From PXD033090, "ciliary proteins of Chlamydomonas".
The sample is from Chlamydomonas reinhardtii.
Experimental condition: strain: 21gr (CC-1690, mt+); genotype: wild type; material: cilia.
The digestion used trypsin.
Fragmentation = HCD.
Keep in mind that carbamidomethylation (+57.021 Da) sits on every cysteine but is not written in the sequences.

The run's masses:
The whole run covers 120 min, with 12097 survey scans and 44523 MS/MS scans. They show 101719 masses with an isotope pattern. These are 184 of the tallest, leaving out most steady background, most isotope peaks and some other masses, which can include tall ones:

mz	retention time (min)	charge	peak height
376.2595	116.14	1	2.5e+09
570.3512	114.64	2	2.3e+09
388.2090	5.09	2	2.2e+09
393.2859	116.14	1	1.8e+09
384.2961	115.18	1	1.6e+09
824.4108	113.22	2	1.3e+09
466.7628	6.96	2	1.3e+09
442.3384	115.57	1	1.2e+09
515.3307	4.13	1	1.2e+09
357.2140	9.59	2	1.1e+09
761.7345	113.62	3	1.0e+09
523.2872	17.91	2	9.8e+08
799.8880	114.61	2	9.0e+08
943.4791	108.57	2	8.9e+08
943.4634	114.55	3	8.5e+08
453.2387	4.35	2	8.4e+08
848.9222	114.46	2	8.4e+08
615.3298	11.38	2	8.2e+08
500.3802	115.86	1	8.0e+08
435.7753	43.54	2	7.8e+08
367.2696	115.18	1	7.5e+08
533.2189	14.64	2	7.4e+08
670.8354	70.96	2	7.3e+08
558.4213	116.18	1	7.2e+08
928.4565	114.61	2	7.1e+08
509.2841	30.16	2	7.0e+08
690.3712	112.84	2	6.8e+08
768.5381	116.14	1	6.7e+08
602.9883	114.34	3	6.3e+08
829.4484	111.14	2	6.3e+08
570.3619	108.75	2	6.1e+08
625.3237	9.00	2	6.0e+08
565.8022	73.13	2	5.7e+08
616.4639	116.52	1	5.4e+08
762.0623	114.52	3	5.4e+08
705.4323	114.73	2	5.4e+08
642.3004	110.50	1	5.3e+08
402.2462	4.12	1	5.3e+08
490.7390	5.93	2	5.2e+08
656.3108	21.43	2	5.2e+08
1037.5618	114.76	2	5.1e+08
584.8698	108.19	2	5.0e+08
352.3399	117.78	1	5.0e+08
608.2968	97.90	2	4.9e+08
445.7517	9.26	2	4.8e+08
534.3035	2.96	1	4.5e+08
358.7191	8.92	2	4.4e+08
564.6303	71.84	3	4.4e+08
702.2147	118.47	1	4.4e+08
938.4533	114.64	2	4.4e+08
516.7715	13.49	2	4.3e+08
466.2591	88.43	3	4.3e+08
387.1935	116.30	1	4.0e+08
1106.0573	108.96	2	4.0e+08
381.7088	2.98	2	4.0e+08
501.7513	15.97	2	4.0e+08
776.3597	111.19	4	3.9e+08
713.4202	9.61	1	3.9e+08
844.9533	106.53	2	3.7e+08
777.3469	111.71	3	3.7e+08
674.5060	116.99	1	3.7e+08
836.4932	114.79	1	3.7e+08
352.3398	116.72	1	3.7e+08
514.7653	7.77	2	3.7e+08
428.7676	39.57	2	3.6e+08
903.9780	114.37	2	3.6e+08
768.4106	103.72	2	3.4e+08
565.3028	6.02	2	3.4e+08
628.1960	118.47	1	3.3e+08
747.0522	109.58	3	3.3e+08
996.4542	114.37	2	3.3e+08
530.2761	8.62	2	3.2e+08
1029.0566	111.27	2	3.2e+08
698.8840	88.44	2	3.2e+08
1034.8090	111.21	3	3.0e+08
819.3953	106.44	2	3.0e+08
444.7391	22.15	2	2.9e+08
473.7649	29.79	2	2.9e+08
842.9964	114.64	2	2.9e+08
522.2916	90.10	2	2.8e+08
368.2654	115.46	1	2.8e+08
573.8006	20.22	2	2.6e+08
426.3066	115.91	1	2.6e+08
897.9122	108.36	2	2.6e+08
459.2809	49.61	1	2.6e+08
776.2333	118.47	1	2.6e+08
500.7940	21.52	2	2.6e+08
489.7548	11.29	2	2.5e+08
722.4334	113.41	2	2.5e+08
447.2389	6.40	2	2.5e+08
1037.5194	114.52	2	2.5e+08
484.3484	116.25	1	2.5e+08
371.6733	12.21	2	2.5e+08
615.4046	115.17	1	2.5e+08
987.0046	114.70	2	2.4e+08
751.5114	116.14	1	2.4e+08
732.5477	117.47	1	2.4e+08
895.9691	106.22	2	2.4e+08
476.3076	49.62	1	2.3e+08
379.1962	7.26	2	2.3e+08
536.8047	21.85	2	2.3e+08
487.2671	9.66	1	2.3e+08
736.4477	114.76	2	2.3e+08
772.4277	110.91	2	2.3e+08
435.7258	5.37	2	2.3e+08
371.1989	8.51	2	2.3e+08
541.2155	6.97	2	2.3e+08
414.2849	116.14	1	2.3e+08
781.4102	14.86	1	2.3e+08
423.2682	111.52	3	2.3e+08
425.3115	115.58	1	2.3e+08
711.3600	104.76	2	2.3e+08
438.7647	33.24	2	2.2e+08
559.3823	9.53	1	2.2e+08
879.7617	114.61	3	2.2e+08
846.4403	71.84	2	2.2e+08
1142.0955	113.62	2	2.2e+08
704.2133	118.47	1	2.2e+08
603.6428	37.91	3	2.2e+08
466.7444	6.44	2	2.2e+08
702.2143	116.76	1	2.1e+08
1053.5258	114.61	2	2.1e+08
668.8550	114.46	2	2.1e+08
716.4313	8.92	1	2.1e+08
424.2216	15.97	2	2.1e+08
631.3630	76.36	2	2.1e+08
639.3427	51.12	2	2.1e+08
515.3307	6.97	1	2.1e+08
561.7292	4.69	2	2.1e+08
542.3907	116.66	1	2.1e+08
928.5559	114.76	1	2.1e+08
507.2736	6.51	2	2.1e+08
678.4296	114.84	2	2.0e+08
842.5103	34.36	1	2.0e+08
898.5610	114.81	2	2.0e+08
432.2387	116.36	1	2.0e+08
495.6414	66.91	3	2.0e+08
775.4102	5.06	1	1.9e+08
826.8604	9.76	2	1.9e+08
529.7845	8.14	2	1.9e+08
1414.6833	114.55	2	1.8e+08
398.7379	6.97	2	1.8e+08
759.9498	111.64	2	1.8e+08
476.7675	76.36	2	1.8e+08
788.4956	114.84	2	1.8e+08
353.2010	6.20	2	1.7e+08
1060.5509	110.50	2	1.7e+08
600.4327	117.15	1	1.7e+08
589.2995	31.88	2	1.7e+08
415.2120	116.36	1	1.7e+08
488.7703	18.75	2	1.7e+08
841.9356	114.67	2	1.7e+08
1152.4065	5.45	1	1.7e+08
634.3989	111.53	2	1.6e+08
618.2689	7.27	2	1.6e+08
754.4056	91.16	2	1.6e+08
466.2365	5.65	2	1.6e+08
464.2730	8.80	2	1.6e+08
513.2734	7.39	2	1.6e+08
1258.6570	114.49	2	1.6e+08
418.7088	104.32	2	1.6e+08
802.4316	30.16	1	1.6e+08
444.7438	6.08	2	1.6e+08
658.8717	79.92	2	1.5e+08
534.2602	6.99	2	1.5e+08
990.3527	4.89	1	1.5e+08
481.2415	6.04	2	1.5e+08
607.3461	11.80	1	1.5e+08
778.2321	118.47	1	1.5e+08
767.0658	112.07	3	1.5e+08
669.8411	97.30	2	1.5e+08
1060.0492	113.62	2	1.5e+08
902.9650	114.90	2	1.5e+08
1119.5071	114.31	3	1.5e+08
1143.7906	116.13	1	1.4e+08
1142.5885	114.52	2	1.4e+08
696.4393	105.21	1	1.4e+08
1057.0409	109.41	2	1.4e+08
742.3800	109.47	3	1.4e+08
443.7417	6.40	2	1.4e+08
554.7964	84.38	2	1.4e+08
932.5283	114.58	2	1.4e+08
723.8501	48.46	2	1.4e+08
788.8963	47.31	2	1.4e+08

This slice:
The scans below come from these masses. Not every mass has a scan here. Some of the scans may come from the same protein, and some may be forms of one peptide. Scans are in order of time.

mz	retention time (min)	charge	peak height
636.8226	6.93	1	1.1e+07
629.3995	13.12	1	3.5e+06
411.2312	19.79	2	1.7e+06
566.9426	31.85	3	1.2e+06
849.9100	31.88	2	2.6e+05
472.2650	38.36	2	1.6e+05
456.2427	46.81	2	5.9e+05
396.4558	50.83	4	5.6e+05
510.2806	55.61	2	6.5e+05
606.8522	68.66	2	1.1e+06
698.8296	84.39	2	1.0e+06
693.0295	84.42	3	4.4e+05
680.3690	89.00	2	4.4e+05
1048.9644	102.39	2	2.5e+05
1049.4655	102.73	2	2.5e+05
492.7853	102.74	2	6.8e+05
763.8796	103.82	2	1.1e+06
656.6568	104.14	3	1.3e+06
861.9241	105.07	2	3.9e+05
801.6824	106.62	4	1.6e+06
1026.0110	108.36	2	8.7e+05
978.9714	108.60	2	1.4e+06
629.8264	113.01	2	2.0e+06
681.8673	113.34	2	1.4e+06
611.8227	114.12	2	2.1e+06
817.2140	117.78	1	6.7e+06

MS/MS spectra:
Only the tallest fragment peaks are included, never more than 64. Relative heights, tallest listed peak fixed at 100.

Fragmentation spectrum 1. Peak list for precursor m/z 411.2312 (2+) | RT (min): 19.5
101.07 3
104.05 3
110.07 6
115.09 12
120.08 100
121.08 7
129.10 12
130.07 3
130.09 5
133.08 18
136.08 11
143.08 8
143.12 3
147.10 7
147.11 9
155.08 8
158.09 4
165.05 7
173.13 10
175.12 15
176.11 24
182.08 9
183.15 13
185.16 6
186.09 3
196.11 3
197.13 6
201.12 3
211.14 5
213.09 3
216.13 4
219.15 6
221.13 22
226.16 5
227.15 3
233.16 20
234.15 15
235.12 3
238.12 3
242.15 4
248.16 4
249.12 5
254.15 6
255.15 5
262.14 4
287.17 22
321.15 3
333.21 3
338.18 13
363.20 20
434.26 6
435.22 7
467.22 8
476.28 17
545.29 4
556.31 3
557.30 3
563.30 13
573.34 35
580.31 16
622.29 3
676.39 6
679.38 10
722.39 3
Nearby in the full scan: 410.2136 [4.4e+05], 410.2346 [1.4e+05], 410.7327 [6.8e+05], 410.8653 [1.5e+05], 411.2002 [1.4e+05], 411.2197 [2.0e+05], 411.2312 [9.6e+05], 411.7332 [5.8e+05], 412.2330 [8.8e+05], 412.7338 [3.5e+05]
Sequence: AAVLEYR
Confidence: 0.99
Source protein: Uncharacterized protein (CHLRE_12g555950v5, A0A2K3D5V4)
Ions assigned: 115.09 a(2), 136.08 Imm-Y, 143.08 b(2), 158.09 y(1)-NH3, 175.12 y(1), 242.15 b(3), 321.15 y(2)-NH3, 338.18 y(2), 467.22 y(3), 580.31 y(4), 679.38 y(5)

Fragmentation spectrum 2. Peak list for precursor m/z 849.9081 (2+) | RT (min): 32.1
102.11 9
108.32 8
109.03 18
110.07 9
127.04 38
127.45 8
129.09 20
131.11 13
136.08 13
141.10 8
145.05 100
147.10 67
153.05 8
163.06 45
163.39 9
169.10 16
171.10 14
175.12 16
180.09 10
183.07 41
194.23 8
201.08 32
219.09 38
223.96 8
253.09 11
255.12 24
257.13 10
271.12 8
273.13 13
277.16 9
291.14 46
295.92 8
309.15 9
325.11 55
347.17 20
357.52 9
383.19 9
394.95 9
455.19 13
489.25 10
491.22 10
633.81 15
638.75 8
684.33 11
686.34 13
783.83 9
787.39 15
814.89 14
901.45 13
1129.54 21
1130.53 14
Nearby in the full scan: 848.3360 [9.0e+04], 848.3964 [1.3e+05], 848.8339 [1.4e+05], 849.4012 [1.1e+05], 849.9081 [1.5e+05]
Sequence: APYTHDINTPTPSER
Confidence: 0.99
Source protein: Uncharacterized protein (CHLRE_12g555950v5, A0A2K3D5V4)
Ions assigned: 110.07 Imm-H, 136.08 Imm-Y, 141.10 a(2), 169.10 b(2), 175.12 y(1), 633.81 y(11)(2+), 684.33 y(12)(2+), 686.34 y(6), 787.39 y(7), 1129.54 y(10)

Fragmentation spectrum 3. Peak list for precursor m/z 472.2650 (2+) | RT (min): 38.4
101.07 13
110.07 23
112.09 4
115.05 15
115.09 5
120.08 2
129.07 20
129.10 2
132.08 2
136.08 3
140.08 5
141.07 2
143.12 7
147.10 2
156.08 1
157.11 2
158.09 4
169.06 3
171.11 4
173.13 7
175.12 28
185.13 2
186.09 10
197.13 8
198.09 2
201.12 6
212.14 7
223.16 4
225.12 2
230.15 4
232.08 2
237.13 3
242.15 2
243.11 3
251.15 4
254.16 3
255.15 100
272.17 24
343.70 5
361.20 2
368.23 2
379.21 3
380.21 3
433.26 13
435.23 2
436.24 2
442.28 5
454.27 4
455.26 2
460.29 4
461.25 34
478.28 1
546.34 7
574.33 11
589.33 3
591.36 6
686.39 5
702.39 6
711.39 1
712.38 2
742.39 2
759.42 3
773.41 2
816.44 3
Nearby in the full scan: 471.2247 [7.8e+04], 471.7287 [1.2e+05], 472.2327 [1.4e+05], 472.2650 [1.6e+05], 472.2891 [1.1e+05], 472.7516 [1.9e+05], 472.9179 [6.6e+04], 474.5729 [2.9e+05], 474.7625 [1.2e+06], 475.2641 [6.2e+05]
Sequence: GLSPETLAR
Confidence: 0.85
Source protein: Uncharacterized protein (CHLRE_12g555950v5, A0A2K3D5V4)
Ions assigned: 112.09 Imm-R-NH3, 143.12 a(2), 157.11 y(1)-H2O, 158.09 y(1)-NH3, 171.11 b(2), 175.12 y(1), 230.15 a(3), 343.70 y(6)(2+), 442.28 y(4)-H2O, 460.29 y(4), 589.33 y(5), 686.39 y(6), 773.41 y(7)

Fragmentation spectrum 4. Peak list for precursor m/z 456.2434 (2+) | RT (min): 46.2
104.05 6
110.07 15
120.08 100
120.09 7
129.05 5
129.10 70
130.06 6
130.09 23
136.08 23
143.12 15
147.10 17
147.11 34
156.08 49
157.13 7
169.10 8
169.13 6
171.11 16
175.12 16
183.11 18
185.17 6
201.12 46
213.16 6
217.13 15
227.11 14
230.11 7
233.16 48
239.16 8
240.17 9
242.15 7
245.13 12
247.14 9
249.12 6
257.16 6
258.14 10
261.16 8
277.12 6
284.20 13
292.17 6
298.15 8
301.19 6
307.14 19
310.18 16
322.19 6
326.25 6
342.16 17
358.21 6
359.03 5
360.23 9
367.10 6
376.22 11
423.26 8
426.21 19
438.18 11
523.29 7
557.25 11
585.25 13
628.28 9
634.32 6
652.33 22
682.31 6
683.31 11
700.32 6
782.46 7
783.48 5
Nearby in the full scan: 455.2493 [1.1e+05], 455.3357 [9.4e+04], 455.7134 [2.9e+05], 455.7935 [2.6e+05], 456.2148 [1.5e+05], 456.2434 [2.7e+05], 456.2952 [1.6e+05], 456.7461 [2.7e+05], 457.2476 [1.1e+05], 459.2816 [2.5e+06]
Sequence: LGLAMGAAAH
Confidence: 0.99
Source protein: Uncharacterized protein (CHLRE_12g555950v5, A0A2K3D5V4)
Ions assigned: 104.05 Imm-M, 110.07 Imm-H, 143.12 a(2), 156.08 y(1), 171.11 b(2), 227.11 y(2), 284.20 b(3), 298.15 y(3), 426.21 y(5), 557.25 y(6), 628.28 y(7)

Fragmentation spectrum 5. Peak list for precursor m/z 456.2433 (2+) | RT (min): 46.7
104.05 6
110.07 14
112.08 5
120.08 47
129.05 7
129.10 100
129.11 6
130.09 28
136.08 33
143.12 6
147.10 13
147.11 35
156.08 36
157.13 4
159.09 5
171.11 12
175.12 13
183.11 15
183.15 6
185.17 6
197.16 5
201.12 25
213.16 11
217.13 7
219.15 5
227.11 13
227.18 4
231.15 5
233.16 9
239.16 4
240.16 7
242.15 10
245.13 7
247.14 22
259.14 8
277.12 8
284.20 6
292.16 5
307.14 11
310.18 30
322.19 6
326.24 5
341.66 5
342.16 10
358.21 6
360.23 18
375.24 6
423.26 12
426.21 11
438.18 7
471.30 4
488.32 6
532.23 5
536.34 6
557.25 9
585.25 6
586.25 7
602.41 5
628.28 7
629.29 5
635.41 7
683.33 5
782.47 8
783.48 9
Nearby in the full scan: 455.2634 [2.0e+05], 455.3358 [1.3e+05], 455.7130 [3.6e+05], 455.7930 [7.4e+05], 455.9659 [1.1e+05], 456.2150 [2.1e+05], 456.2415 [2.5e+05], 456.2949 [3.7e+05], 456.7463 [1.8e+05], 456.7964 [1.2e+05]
The same precursor as scan 4. The peaks in common include scan 4's b(2), b(3), y(1), y(2), y(5), y(6) and y(7).
Sequence: LGLAMGAAAH
Confidence: 0.99
Source protein: Uncharacterized protein (CHLRE_12g555950v5, A0A2K3D5V4)
Ions assigned: 104.05 Imm-M, 110.07 Imm-H, 143.12 a(2), 156.08 y(1), 171.11 b(2), 227.11 y(2), 284.20 b(3), 426.21 y(5), 557.25 y(6), 628.28 y(7)

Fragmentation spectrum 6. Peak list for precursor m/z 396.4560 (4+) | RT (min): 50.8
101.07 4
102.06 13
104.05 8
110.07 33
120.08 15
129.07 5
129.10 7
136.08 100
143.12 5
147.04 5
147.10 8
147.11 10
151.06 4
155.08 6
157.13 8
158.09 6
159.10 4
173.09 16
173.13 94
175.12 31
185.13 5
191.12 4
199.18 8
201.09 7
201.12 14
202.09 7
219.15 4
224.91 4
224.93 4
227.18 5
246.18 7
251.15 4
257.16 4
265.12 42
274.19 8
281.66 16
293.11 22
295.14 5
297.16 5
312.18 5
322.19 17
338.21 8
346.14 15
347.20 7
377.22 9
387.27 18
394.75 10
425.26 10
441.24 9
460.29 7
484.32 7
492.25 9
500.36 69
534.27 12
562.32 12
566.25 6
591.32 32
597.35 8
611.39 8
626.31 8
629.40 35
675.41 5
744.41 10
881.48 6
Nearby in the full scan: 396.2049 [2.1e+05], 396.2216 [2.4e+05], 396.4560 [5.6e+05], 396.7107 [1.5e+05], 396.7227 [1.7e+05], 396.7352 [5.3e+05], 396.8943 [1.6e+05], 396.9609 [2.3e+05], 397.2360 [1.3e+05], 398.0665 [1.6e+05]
Sequence: LAEQCVHFHLTAR at M+1
Confidence: 0.98
Source protein: Uncharacterized protein (CHLRE_12g555950v5, A0A2K3D5V4)
Ions assigned: 101.07 Imm-Q, 102.06 Imm-E, 110.07 Imm-H, 120.08 Imm-F, 157.13 a(2), 158.09 y(1)-NH3, 175.12 y(1), 185.13 b(2), 347.20 y(3), 441.24 y(7)(2+), 460.29 y(4), 597.35 y(5), 626.31 y(10)-NH3(2+), 744.41 y(6), 881.48 y(7)

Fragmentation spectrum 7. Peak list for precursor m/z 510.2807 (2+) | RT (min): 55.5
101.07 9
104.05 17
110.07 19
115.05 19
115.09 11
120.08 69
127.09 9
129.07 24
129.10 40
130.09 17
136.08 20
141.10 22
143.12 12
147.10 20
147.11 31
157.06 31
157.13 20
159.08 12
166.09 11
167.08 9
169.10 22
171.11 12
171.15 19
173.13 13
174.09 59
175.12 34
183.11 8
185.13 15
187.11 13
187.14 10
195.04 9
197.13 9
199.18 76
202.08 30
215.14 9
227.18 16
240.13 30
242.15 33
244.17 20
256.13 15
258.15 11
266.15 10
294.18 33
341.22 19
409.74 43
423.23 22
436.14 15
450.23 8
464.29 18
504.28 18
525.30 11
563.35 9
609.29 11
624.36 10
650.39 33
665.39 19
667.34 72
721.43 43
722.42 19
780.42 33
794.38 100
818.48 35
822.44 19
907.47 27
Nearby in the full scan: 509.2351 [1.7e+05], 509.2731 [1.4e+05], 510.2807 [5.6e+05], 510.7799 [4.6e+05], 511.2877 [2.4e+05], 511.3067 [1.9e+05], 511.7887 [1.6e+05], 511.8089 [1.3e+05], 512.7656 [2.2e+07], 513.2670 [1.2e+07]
Sequence: NSPASVGLFK
Confidence: 0.99
Source protein: Uncharacterized protein (CHLRE_12g555950v5, A0A2K3D5V4)
Ions assigned: 120.08 Imm-F, 129.10 y(1)-H2O, 130.09 y(1)-NH3, 147.11 y(1), 174.09 a(2), 202.08 b(2), 240.13 int ASV-H2O, 256.13 int SPA, 258.15 int ASV, 294.18 y(2), 409.74 y(8)(2+), 464.29 y(4), 525.30 int PASVGL, 563.35 y(5), 650.39 y(6), 721.43 y(7), 818.48 y(8)

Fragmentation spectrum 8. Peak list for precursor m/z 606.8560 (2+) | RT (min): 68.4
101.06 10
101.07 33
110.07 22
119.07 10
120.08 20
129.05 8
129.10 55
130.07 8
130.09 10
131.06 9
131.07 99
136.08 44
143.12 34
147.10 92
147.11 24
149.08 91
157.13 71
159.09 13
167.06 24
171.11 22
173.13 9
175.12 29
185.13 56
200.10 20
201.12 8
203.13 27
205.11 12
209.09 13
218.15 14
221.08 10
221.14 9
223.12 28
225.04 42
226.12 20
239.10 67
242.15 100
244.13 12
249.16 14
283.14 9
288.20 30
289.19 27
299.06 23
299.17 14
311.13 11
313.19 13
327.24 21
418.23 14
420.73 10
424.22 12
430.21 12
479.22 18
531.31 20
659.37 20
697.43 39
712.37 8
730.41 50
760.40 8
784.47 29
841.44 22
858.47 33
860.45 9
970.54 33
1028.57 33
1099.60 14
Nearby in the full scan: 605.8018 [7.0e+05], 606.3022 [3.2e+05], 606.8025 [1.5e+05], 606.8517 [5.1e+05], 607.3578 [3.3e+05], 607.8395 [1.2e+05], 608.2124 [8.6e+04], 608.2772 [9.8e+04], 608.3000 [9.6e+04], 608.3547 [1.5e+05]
Sequence: LAGLQAQLEAAK
Confidence: 0.90
Source protein: Uncharacterized protein (CHLRE_12g555950v5, A0A2K3D5V4)
Ions assigned: 101.07 Imm-Q, 129.10 y(1)-H2O, 130.09 y(1)-NH3, 147.11 y(1), 157.13 a(2), 185.13 b(2), 201.12 y(2)-NH3, 218.15 y(2), 242.15 b(3), 289.19 y(3), 299.17 int GLQ, 313.19 int LQA, 418.23 y(4), 420.73 y(8)-H2O(2+), 531.31 y(5), 659.37 y(6), 730.41 y(7), 841.44 y(8)-NH3, 858.47 y(8), 1028.57 y(10), 1099.60 y(11)

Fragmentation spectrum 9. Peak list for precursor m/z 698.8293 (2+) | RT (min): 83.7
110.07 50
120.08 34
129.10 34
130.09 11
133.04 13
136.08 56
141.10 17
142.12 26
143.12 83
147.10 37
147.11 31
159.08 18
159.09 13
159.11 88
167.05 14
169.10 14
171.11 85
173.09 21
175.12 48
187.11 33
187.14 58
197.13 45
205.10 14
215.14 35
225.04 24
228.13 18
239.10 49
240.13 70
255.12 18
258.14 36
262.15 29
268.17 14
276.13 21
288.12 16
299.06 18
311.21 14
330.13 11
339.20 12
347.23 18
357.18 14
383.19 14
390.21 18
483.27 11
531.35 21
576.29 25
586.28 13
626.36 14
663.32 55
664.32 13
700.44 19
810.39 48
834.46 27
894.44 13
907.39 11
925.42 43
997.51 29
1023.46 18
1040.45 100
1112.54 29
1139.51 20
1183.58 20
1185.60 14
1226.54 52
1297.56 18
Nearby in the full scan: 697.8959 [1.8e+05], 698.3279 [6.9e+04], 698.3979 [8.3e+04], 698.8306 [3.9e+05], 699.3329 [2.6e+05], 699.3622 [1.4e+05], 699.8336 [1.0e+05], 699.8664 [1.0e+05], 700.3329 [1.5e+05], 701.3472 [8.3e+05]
Sequence: VASVDDFSWQSR
Confidence: 0.99
Source protein: Uncharacterized protein (CHLRE_12g555950v5, A0A2K3D5V4)
Ions assigned: 120.08 Imm-F, 143.12 a(2), 159.08 int AS, 159.09 Imm-W, 159.11 int SV-CO, 169.10 int SV-H2O, 171.11 b(2), 175.12 y(1), 187.11 int SV, 240.13 b(3)-H2O, 258.14 b(3), 262.15 y(2), 330.13 int VDD, 339.20 b(4)-H2O, 390.21 y(3), 576.29 y(4), 663.32 y(5), 810.39 y(6), 907.39 y(7)-H2O, 925.42 y(7), 1040.45 y(8), 1139.51 y(9), 1226.54 y(10), 1297.56 y(11)

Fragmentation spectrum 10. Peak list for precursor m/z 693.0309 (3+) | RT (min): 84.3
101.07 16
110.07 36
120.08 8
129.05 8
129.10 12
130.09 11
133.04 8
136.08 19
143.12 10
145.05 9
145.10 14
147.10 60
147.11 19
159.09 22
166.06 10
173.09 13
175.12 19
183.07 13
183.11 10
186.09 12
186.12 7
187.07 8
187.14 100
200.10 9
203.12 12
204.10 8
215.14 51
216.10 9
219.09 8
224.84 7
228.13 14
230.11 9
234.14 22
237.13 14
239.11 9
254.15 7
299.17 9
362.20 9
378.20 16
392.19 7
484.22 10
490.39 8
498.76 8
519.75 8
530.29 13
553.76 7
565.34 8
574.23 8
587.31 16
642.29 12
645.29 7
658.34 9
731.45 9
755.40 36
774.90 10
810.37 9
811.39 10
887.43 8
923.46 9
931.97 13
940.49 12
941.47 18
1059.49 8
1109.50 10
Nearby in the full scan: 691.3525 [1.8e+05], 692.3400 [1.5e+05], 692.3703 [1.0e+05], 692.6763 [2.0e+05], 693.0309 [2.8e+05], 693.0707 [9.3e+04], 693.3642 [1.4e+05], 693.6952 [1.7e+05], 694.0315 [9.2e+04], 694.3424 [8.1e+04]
Sequence: TLLGAHYMHLGGAPAGPAGTGK
Confidence: 0.90
Source protein: Uncharacterized protein (CHLRE_12g555950v5, A0A2K3D5V4)
Ions assigned: 110.07 Imm-H, 129.10 y(1)-H2O, 130.09 y(1)-NH3, 136.08 Imm-Y, 147.11 y(1), 173.09 y(4)-NH3(2+), 186.09 int GGA, 186.12 y(2)-H2O, 187.14 a(2), 215.14 b(2), 216.10 int GTG, 228.13 int LGG, 230.11 int AGT, 299.17 int LGGA, 362.20 y(4), 378.20 y(9)(2+), 530.29 y(6), 587.31 y(7), 658.34 y(8), 755.40 y(9), 811.39 y(17)(2+), 887.43 b(8), 923.46 y(12)-NH3, 931.97 y(20)(2+), 940.49 y(12)

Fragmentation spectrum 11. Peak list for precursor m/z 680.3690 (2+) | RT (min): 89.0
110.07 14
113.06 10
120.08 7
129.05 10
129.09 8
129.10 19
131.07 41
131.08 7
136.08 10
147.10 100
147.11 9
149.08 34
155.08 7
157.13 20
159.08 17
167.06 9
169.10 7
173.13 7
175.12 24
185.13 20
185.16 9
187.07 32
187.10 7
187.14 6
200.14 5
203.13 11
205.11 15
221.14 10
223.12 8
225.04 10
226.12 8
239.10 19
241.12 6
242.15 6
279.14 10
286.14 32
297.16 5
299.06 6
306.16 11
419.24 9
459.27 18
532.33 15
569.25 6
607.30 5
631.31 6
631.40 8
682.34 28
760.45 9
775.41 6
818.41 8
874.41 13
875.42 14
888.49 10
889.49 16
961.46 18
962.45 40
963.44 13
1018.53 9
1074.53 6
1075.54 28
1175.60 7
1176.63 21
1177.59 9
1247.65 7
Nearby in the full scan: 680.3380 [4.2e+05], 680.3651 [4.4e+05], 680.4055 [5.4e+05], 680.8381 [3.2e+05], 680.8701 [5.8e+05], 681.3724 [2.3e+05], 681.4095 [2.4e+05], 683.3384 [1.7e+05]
Sequence: LAGTEEQVLIMR
Confidence: 0.90
Source protein: Uncharacterized protein (CHLRE_12g555950v5, A0A2K3D5V4)
Ions assigned: 157.13 a(2), 175.12 y(1), 185.13 b(2), 242.15 b(3), 306.16 y(2), 419.24 y(3), 532.33 y(4), 631.40 y(5), 888.49 y(7), 1175.60 y(10)
Another precursor seems to contribute: DAVISGWGDGNIR (2+, m/z 680.34): 187.07 b(2), 286.14 b(3), 459.27 y(4), 874.41 y(8), 1074.53 y(10)

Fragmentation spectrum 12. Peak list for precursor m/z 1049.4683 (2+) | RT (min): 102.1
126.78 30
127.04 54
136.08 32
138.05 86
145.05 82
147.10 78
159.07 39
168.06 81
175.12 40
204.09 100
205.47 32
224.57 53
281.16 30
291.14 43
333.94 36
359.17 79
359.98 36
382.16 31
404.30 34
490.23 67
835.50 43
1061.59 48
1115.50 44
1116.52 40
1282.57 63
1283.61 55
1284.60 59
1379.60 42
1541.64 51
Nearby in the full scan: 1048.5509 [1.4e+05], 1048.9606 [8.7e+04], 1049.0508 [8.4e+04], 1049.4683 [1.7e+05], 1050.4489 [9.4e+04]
Sequence: MLNAQCTYGYEYLGNSGR at M+1
Confidence: 0.80
Source protein: Uncharacterized protein (CHLRE_12g555950v5, A0A2K3D5V4), if the peptide is right
Ions assigned: 136.08 Imm-Y, 175.12 y(1), 359.17 b(3), 490.23 y(5), 1115.50 y(10), 1379.60 y(12)

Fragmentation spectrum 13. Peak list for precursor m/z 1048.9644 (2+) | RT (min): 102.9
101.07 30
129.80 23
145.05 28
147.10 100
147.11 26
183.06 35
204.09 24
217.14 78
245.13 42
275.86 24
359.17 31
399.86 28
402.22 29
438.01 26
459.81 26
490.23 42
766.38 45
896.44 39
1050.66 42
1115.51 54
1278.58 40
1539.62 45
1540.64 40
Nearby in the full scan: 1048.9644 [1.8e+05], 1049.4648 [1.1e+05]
Sequence: MLNAQCTYGYEYLGNSGR
Confidence: 0.90
Source protein: Uncharacterized protein (CHLRE_12g555950v5, A0A2K3D5V4)
Ions assigned: 101.07 Imm-Q, 217.14 a(2), 245.13 b(2), 359.17 b(3), 490.23 y(5), 766.38 y(7), 1115.51 y(10), 1278.58 y(11)

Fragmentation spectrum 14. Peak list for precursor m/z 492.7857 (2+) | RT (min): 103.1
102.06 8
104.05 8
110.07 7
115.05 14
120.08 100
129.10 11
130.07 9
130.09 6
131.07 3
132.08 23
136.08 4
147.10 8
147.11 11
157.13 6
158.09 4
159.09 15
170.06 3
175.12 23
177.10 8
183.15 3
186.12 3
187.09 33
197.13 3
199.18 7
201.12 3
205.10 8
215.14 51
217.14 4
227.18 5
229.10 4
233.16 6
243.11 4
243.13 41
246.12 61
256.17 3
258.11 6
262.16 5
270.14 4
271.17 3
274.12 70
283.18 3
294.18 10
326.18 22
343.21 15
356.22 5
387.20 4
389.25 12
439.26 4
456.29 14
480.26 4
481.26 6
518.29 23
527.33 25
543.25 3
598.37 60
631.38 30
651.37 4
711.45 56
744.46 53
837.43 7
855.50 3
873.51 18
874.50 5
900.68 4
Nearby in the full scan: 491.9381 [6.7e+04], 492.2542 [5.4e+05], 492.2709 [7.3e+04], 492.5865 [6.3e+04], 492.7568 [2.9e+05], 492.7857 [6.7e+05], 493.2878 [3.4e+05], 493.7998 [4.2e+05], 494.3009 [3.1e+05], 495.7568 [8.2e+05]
Sequence: SWLAALPAR
Confidence: 0.99
Source protein: Uncharacterized protein (CHLRE_12g555950v5, A0A2K3D5V4)
Ions assigned: 158.09 y(1)-NH3, 159.09 Imm-W, 175.12 y(1), 246.12 a(2), 256.17 int LAA, 274.12 b(2), 326.18 y(3)-NH3, 343.21 y(3), 387.20 b(3), 456.29 y(4), 527.33 y(5), 598.37 y(6), 711.45 y(7)

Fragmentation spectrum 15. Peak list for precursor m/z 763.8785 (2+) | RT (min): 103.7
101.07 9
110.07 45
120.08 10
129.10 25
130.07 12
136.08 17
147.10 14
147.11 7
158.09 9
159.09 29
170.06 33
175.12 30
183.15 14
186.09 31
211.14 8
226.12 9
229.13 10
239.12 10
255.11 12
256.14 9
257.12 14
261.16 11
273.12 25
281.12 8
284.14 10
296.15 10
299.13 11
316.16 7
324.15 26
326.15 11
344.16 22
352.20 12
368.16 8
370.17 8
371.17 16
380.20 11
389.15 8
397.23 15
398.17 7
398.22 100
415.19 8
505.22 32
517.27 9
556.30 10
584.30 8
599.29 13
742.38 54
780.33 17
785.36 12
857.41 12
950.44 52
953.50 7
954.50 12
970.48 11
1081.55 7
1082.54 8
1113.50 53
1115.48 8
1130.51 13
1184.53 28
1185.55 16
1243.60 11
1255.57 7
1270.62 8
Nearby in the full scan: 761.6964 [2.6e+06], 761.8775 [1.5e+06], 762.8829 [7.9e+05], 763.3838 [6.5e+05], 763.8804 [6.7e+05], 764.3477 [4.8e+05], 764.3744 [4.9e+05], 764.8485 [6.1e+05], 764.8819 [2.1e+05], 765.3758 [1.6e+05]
Sequence: WPLCIDPQGQANK
Confidence: 0.99
Source protein: Uncharacterized protein (CHLRE_12g555950v5, A0A2K3D5V4)
Ions assigned: 101.07 Imm-Q, 129.10 y(1)-H2O, 147.11 y(1), 159.09 Imm-W, 256.14 a(2), 257.12 int GQA, 261.16 y(2), 284.14 b(2), 371.17 int PLC, 389.15 int CID, 397.23 b(3), 398.17 int DPQG, 517.27 y(5), 599.29 int PLCID, 742.38 y(7), 785.36 b(6), 857.41 y(8), 970.48 y(9), 1113.50 y(10)-NH3, 1130.51 y(10), 1243.60 y(11)
Another precursor seems to contribute: ASNAAYGLCCWVR (2+, m/z 764.35): 175.12 y(1), 273.12 b(3), 344.16 b(4), 415.19 b(5), 780.33 y(5), 950.44 y(7), 1184.53 y(9), 1255.57 y(10)

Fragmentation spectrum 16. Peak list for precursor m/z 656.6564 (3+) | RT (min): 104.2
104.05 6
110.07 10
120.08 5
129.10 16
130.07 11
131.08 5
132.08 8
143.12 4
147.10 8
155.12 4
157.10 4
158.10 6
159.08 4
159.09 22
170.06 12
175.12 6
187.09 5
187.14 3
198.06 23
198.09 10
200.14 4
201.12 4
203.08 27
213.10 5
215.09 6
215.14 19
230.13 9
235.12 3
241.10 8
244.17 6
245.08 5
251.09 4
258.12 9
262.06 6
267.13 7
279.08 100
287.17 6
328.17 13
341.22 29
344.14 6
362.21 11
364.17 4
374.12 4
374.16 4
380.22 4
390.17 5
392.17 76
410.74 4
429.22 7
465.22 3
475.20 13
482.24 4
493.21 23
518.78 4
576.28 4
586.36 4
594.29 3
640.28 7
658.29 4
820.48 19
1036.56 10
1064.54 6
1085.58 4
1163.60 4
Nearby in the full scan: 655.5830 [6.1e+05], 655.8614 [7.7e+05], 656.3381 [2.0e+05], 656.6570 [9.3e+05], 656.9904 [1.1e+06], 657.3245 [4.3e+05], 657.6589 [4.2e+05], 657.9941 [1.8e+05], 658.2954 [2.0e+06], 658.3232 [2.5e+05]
Sequence: ASGVEDEMLSEPHANLLR
Confidence: 0.90
Source protein: Uncharacterized protein (CHLRE_12g555950v5, A0A2K3D5V4)
Ions assigned: 104.05 Imm-M, 110.07 Imm-H, 131.08 a(2), 159.08 b(2), 175.12 y(1), 198.09 b(3)-H2O, 410.74 y(7)(2+), 518.78 y(9)(2+), 586.36 y(5), 820.48 y(7), 1036.56 y(9)

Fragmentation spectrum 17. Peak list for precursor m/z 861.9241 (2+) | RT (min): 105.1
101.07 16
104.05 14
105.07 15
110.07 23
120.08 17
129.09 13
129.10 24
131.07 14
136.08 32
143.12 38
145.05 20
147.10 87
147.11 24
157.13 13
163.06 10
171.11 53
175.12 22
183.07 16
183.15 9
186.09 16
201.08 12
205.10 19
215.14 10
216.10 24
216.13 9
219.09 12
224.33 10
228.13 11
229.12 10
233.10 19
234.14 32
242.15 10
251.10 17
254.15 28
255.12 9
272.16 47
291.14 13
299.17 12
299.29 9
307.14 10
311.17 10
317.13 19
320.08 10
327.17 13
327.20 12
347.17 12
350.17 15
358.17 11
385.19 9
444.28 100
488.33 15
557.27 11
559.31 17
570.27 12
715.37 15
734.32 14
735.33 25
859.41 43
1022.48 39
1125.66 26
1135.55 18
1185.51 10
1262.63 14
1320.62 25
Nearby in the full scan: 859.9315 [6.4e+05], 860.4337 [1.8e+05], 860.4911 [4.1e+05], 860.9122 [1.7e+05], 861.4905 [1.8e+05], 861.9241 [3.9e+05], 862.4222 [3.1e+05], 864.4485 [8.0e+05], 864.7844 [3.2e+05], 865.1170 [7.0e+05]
Sequence: AVTMGQLYGQDDPLSK
Confidence: 0.99
Source protein: Uncharacterized protein (CHLRE_12g555950v5, A0A2K3D5V4)
Ions assigned: 101.07 Imm-Q, 104.05 Imm-M, 129.10 y(1)-H2O, 136.08 Imm-Y, 143.12 a(2), 147.11 y(1), 171.11 b(2), 186.09 int GQ, 205.10 int TM-CO, 216.13 y(2)-H2O, 233.10 int TM, 234.14 y(2), 242.15 int QL, 254.15 b(3)-H2O, 272.16 b(3), 299.17 int GQL, 317.13 int MGQ, 385.19 b(4)-H2O, 444.28 y(4), 559.31 y(5), 570.27 b(6)-H2O, 859.41 y(8), 1022.48 y(9), 1135.55 y(10), 1320.62 y(12)

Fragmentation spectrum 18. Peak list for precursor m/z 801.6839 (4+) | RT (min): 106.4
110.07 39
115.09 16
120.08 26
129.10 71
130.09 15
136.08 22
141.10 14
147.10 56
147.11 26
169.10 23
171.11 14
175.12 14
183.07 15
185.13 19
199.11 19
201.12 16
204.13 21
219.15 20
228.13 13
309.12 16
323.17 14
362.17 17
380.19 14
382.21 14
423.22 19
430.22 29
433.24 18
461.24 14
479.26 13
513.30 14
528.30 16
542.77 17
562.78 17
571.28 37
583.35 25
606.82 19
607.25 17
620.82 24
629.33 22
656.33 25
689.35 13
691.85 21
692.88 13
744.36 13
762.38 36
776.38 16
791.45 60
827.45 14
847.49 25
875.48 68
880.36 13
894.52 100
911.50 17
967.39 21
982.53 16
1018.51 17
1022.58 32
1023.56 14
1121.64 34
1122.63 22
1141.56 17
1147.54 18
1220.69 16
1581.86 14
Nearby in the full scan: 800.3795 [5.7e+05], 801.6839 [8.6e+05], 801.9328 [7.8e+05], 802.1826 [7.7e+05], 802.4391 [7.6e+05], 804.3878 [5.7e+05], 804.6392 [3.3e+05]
Sequence: TTHPPDLPPQGVAAAPAPTYVVQPGARPPTAK at M+1
Confidence: 0.90
Source protein: Uncharacterized protein (CHLRE_12g555950v5, A0A2K3D5V4)
Ions assigned: 110.07 Imm-H, 129.10 y(1)-H2O, 130.09 y(1)-NH3, 136.08 Imm-Y, 141.10 int AP-CO, 147.11 y(1), 169.10 int AP, 171.11 int VA, 199.11 int PT, 201.12 y(2)-NH3, 228.13 int VQ, 323.17 int PPQ, 362.17 int PTY, 380.19 int PPQG, 382.21 int PQGV, 423.22 int PPDL, 430.22 b(8)(2+), 461.24 int PTYV, 513.30 y(5), 542.77 b(10)(2+), 562.78 b(11)-NH3(2+), 571.28 b(11)(2+), 620.82 b(12)(2+), 629.33 int PAPTYV, 656.33 b(13)(2+), 691.85 b(14)(2+), 744.36 b(7)-H2O, 762.38 b(7), 791.45 y(15)(2+), 875.48 y(17)(2+), 894.52 y(9), 1022.58 y(10), 1121.64 y(11), 1141.56 b(11), 1220.69 y(12), 1581.86 y(15)

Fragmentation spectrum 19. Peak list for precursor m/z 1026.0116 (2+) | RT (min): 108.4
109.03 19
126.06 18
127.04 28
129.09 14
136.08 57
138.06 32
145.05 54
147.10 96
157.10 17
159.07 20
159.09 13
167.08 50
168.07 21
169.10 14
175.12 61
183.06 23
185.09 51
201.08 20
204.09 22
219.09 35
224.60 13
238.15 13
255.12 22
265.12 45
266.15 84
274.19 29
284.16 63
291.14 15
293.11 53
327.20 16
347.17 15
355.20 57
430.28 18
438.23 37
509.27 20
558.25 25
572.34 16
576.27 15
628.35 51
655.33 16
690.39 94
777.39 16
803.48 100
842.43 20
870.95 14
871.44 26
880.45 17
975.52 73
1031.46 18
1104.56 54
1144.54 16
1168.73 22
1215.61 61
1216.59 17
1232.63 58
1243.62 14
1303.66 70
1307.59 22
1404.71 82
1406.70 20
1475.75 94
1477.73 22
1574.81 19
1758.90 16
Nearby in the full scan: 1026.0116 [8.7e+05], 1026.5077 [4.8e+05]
Sequence: YEPSVATAQEGDLPYGVVR
Confidence: 0.99
Source protein: Uncharacterized protein (CHLRE_12g555950v5, A0A2K3D5V4)
Ions assigned: 136.08 Imm-Y, 157.10 int GV, 167.08 int PS-H2O, 175.12 y(1), 185.09 int PS, 265.12 a(2), 266.15 int PSV-H2O, 274.19 y(2), 284.16 int PSV, 293.11 b(2), 355.20 int PSVA, 430.28 y(4), 558.25 b(5)-H2O, 576.27 b(5), 690.39 y(6), 803.48 y(7), 870.95 y(17)-H2O(2+), 871.44 y(17)-NH3(2+), 975.52 y(9), 1104.56 y(10), 1232.63 y(11), 1303.66 y(12), 1404.71 y(13), 1475.75 y(14), 1574.81 y(15), 1758.90 y(17)

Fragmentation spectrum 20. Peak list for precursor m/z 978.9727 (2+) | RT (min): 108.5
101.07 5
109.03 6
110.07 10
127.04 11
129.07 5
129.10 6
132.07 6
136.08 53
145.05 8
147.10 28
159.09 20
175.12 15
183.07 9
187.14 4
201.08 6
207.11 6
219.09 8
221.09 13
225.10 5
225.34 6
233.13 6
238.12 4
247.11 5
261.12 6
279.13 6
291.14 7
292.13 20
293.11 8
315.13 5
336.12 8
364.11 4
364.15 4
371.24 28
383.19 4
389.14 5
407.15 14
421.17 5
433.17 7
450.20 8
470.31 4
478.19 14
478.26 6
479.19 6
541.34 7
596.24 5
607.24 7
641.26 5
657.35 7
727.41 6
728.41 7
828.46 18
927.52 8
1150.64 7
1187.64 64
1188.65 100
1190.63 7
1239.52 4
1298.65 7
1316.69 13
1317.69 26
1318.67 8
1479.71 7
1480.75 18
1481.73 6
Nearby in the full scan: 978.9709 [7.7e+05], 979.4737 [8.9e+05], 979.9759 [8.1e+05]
Sequence: ADYGAYEPYVTGEAVPVR
Confidence: 0.99
Source protein: Uncharacterized protein (CHLRE_12g555950v5, A0A2K3D5V4)
Ions assigned: 136.08 Imm-Y, 175.12 y(1), 292.13 int YGA, 336.12 int DYG, 364.15 int AYE, 371.24 y(3), 389.14 b(4)-H2O, 407.15 b(4), 421.17 int GAYE, 450.20 a(5), 470.31 y(4), 478.19 b(5), 541.34 y(5), 641.26 b(6), 727.41 y(7), 828.46 y(8), 927.52 y(9), 1187.64 y(11), 1316.69 y(12)

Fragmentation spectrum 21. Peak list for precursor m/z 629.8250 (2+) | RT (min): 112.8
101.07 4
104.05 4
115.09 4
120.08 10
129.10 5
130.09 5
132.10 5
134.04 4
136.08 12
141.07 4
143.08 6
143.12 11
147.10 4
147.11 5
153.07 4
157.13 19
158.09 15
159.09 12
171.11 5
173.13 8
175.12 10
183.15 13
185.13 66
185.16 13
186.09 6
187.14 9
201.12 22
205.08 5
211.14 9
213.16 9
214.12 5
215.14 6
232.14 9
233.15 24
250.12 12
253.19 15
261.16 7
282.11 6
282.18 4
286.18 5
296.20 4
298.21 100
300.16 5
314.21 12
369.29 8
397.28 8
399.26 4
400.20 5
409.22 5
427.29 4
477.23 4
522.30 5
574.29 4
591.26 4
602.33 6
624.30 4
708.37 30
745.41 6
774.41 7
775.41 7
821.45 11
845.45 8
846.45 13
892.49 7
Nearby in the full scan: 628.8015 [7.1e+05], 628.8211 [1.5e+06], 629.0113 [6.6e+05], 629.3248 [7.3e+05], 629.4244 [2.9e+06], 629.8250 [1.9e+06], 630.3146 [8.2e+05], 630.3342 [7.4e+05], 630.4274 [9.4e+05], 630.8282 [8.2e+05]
Sequence: DSPLASLLNDGR at M+1
Confidence: 0.70
Runners-up: AAAEAAAAEAEKR (0.10)
Source protein: Uncharacterized protein (CHLRE_12g555950v5, A0A2K3D5V4), if the peptide is right
Ions assigned (first sequence): 158.09 y(1)-NH3, 175.12 y(1), 232.14 y(2), 282.11 b(3)-H2O, 574.29 y(5), 774.41 y(7), 775.41 y(7) isotope, 845.45 y(8), 846.45 y(8) isotope

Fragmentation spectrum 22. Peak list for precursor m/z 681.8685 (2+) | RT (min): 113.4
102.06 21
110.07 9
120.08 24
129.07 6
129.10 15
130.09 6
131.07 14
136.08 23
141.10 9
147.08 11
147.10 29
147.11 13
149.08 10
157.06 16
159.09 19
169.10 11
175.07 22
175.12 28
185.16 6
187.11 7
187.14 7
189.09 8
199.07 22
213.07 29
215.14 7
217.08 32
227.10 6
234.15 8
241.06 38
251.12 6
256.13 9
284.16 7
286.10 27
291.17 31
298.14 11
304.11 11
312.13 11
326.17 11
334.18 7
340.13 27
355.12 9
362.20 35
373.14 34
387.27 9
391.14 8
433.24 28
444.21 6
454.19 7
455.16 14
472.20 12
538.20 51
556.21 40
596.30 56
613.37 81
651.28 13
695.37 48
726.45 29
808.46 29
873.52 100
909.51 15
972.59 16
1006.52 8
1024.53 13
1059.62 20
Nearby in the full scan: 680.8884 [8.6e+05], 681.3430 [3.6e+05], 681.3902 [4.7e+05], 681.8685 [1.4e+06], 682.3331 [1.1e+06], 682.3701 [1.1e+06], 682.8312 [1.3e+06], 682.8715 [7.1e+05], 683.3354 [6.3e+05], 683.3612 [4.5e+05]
Sequence: SSESVFIPEVLR
Confidence: 0.99
Source protein: Uncharacterized protein (CHLRE_12g555950v5, A0A2K3D5V4)
Ions assigned: 102.06 Imm-E, 120.08 Imm-F, 147.08 a(2), 157.06 b(2)-H2O, 175.07 b(2), 175.12 y(1), 286.10 b(3)-H2O, 304.11 b(3), 326.17 int PEV, 334.18 int SVF, 373.14 b(4)-H2O, 387.27 y(3), 391.14 b(4), 472.20 b(5)-H2O, 613.37 y(5), 726.45 y(6), 873.52 y(7), 972.59 y(8), 1059.62 y(9)

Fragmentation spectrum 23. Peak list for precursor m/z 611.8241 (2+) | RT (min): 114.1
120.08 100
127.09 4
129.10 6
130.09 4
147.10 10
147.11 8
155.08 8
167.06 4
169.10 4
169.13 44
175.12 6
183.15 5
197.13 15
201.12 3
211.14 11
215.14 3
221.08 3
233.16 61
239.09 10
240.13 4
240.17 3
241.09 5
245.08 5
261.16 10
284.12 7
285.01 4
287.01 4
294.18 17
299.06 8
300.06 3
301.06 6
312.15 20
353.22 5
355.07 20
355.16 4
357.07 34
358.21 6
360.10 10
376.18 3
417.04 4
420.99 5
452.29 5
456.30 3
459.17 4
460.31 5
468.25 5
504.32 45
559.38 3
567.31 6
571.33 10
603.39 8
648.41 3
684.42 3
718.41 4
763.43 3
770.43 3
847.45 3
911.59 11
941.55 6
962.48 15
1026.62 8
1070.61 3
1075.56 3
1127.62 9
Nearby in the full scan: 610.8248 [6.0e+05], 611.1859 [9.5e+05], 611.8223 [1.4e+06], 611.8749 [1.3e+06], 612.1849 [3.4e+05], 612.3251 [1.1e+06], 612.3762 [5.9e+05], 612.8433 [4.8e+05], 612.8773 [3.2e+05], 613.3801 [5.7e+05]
Sequence: FLDEDVPLFK
Confidence: 0.99
Source protein: Uncharacterized protein (CHLRE_12g555950v5, A0A2K3D5V4)
Ions assigned: 120.08 Imm-F, 129.10 y(1)-H2O, 130.09 y(1)-NH3, 147.11 y(1), 169.13 int VP-CO, 183.15 int PL-CO, 197.13 int VP, 211.14 int PL, 233.16 a(2), 245.08 int DE, 261.16 b(2), 294.18 y(2), 312.15 int DVP, 358.21 int PLF, 360.10 int DED, 376.18 b(3), 459.17 int DEDV, 504.32 y(4), 603.39 y(5), 718.41 y(6), 847.45 y(7), 962.48 y(8), 1075.56 y(9)

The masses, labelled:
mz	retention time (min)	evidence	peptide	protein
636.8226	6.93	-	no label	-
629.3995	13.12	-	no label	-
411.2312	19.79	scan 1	AAVLEYR	Uncharacterized protein (A0A2K3D5V4)
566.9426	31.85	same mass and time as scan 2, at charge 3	APYTHDINTPTPSER	Uncharacterized protein (A0A2K3D5V4)
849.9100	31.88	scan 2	APYTHDINTPTPSER	Uncharacterized protein (A0A2K3D5V4)
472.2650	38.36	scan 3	GLSPETLAR	Uncharacterized protein (A0A2K3D5V4)
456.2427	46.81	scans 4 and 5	LGLAMGAAAH	Uncharacterized protein (A0A2K3D5V4)
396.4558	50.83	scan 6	LAEQCVHFHLTAR at M+1	Uncharacterized protein (A0A2K3D5V4)
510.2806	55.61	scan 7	NSPASVGLFK	Uncharacterized protein (A0A2K3D5V4)
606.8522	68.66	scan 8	LAGLQAQLEAAK	Uncharacterized protein (A0A2K3D5V4)
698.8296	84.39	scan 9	VASVDDFSWQSR	Uncharacterized protein (A0A2K3D5V4)
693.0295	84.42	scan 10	TLLGAHYMHLGGAPAGPAGTGK	Uncharacterized protein (A0A2K3D5V4)
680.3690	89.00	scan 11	LAGTEEQVLIMR	Uncharacterized protein (A0A2K3D5V4)
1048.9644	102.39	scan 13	MLNAQCTYGYEYLGNSGR	Uncharacterized protein (A0A2K3D5V4)
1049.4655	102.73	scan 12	MLNAQCTYGYEYLGNSGR at M+1 (uncertain)	Uncharacterized protein (A0A2K3D5V4), if the peptide is right
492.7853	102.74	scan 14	SWLAALPAR	Uncharacterized protein (A0A2K3D5V4)
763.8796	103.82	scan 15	WPLCIDPQGQANK	Uncharacterized protein (A0A2K3D5V4)
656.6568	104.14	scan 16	ASGVEDEMLSEPHANLLR	Uncharacterized protein (A0A2K3D5V4)
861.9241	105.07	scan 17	AVTMGQLYGQDDPLSK	Uncharacterized protein (A0A2K3D5V4)
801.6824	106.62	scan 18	TTHPPDLPPQGVAAAPAPTYVVQPGARPPTAK at M+1	Uncharacterized protein (A0A2K3D5V4)
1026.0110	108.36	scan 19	YEPSVATAQEGDLPYGVVR	Uncharacterized protein (A0A2K3D5V4)
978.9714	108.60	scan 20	ADYGAYEPYVTGEAVPVR	Uncharacterized protein (A0A2K3D5V4)
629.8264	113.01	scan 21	DSPLASLLNDGR at M+1 (uncertain)	Uncharacterized protein (A0A2K3D5V4), if the peptide is right
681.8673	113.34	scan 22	SSESVFIPEVLR	Uncharacterized protein (A0A2K3D5V4)
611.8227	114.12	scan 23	FLDEDVPLFK	Uncharacterized protein (A0A2K3D5V4)
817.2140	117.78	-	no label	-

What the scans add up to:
- Scans 1, 2, 3, 4, 5, 6, 7, 8, 9, 10, 11, 13, 14, 15, 16, 17, 18, 19, 20, 22 and 23: 20 peptides of Uncharacterized protein (CHLRE_12g555950v5, A0A2K3D5V4). These scans cover residues 27-36, 47-90, 417-431, 640-648, 667-673, 883-900, 902-911, 931-949, 1880-1891, 1905-1922, 1935-1956, 2168-2177, 2276-2291, 2392-2400, 2519-2536, 3160-3172, 3225-3236, 3472-3483 and 3614-3626 of its 4757 residues. Scans 12 and 21 may belong here too.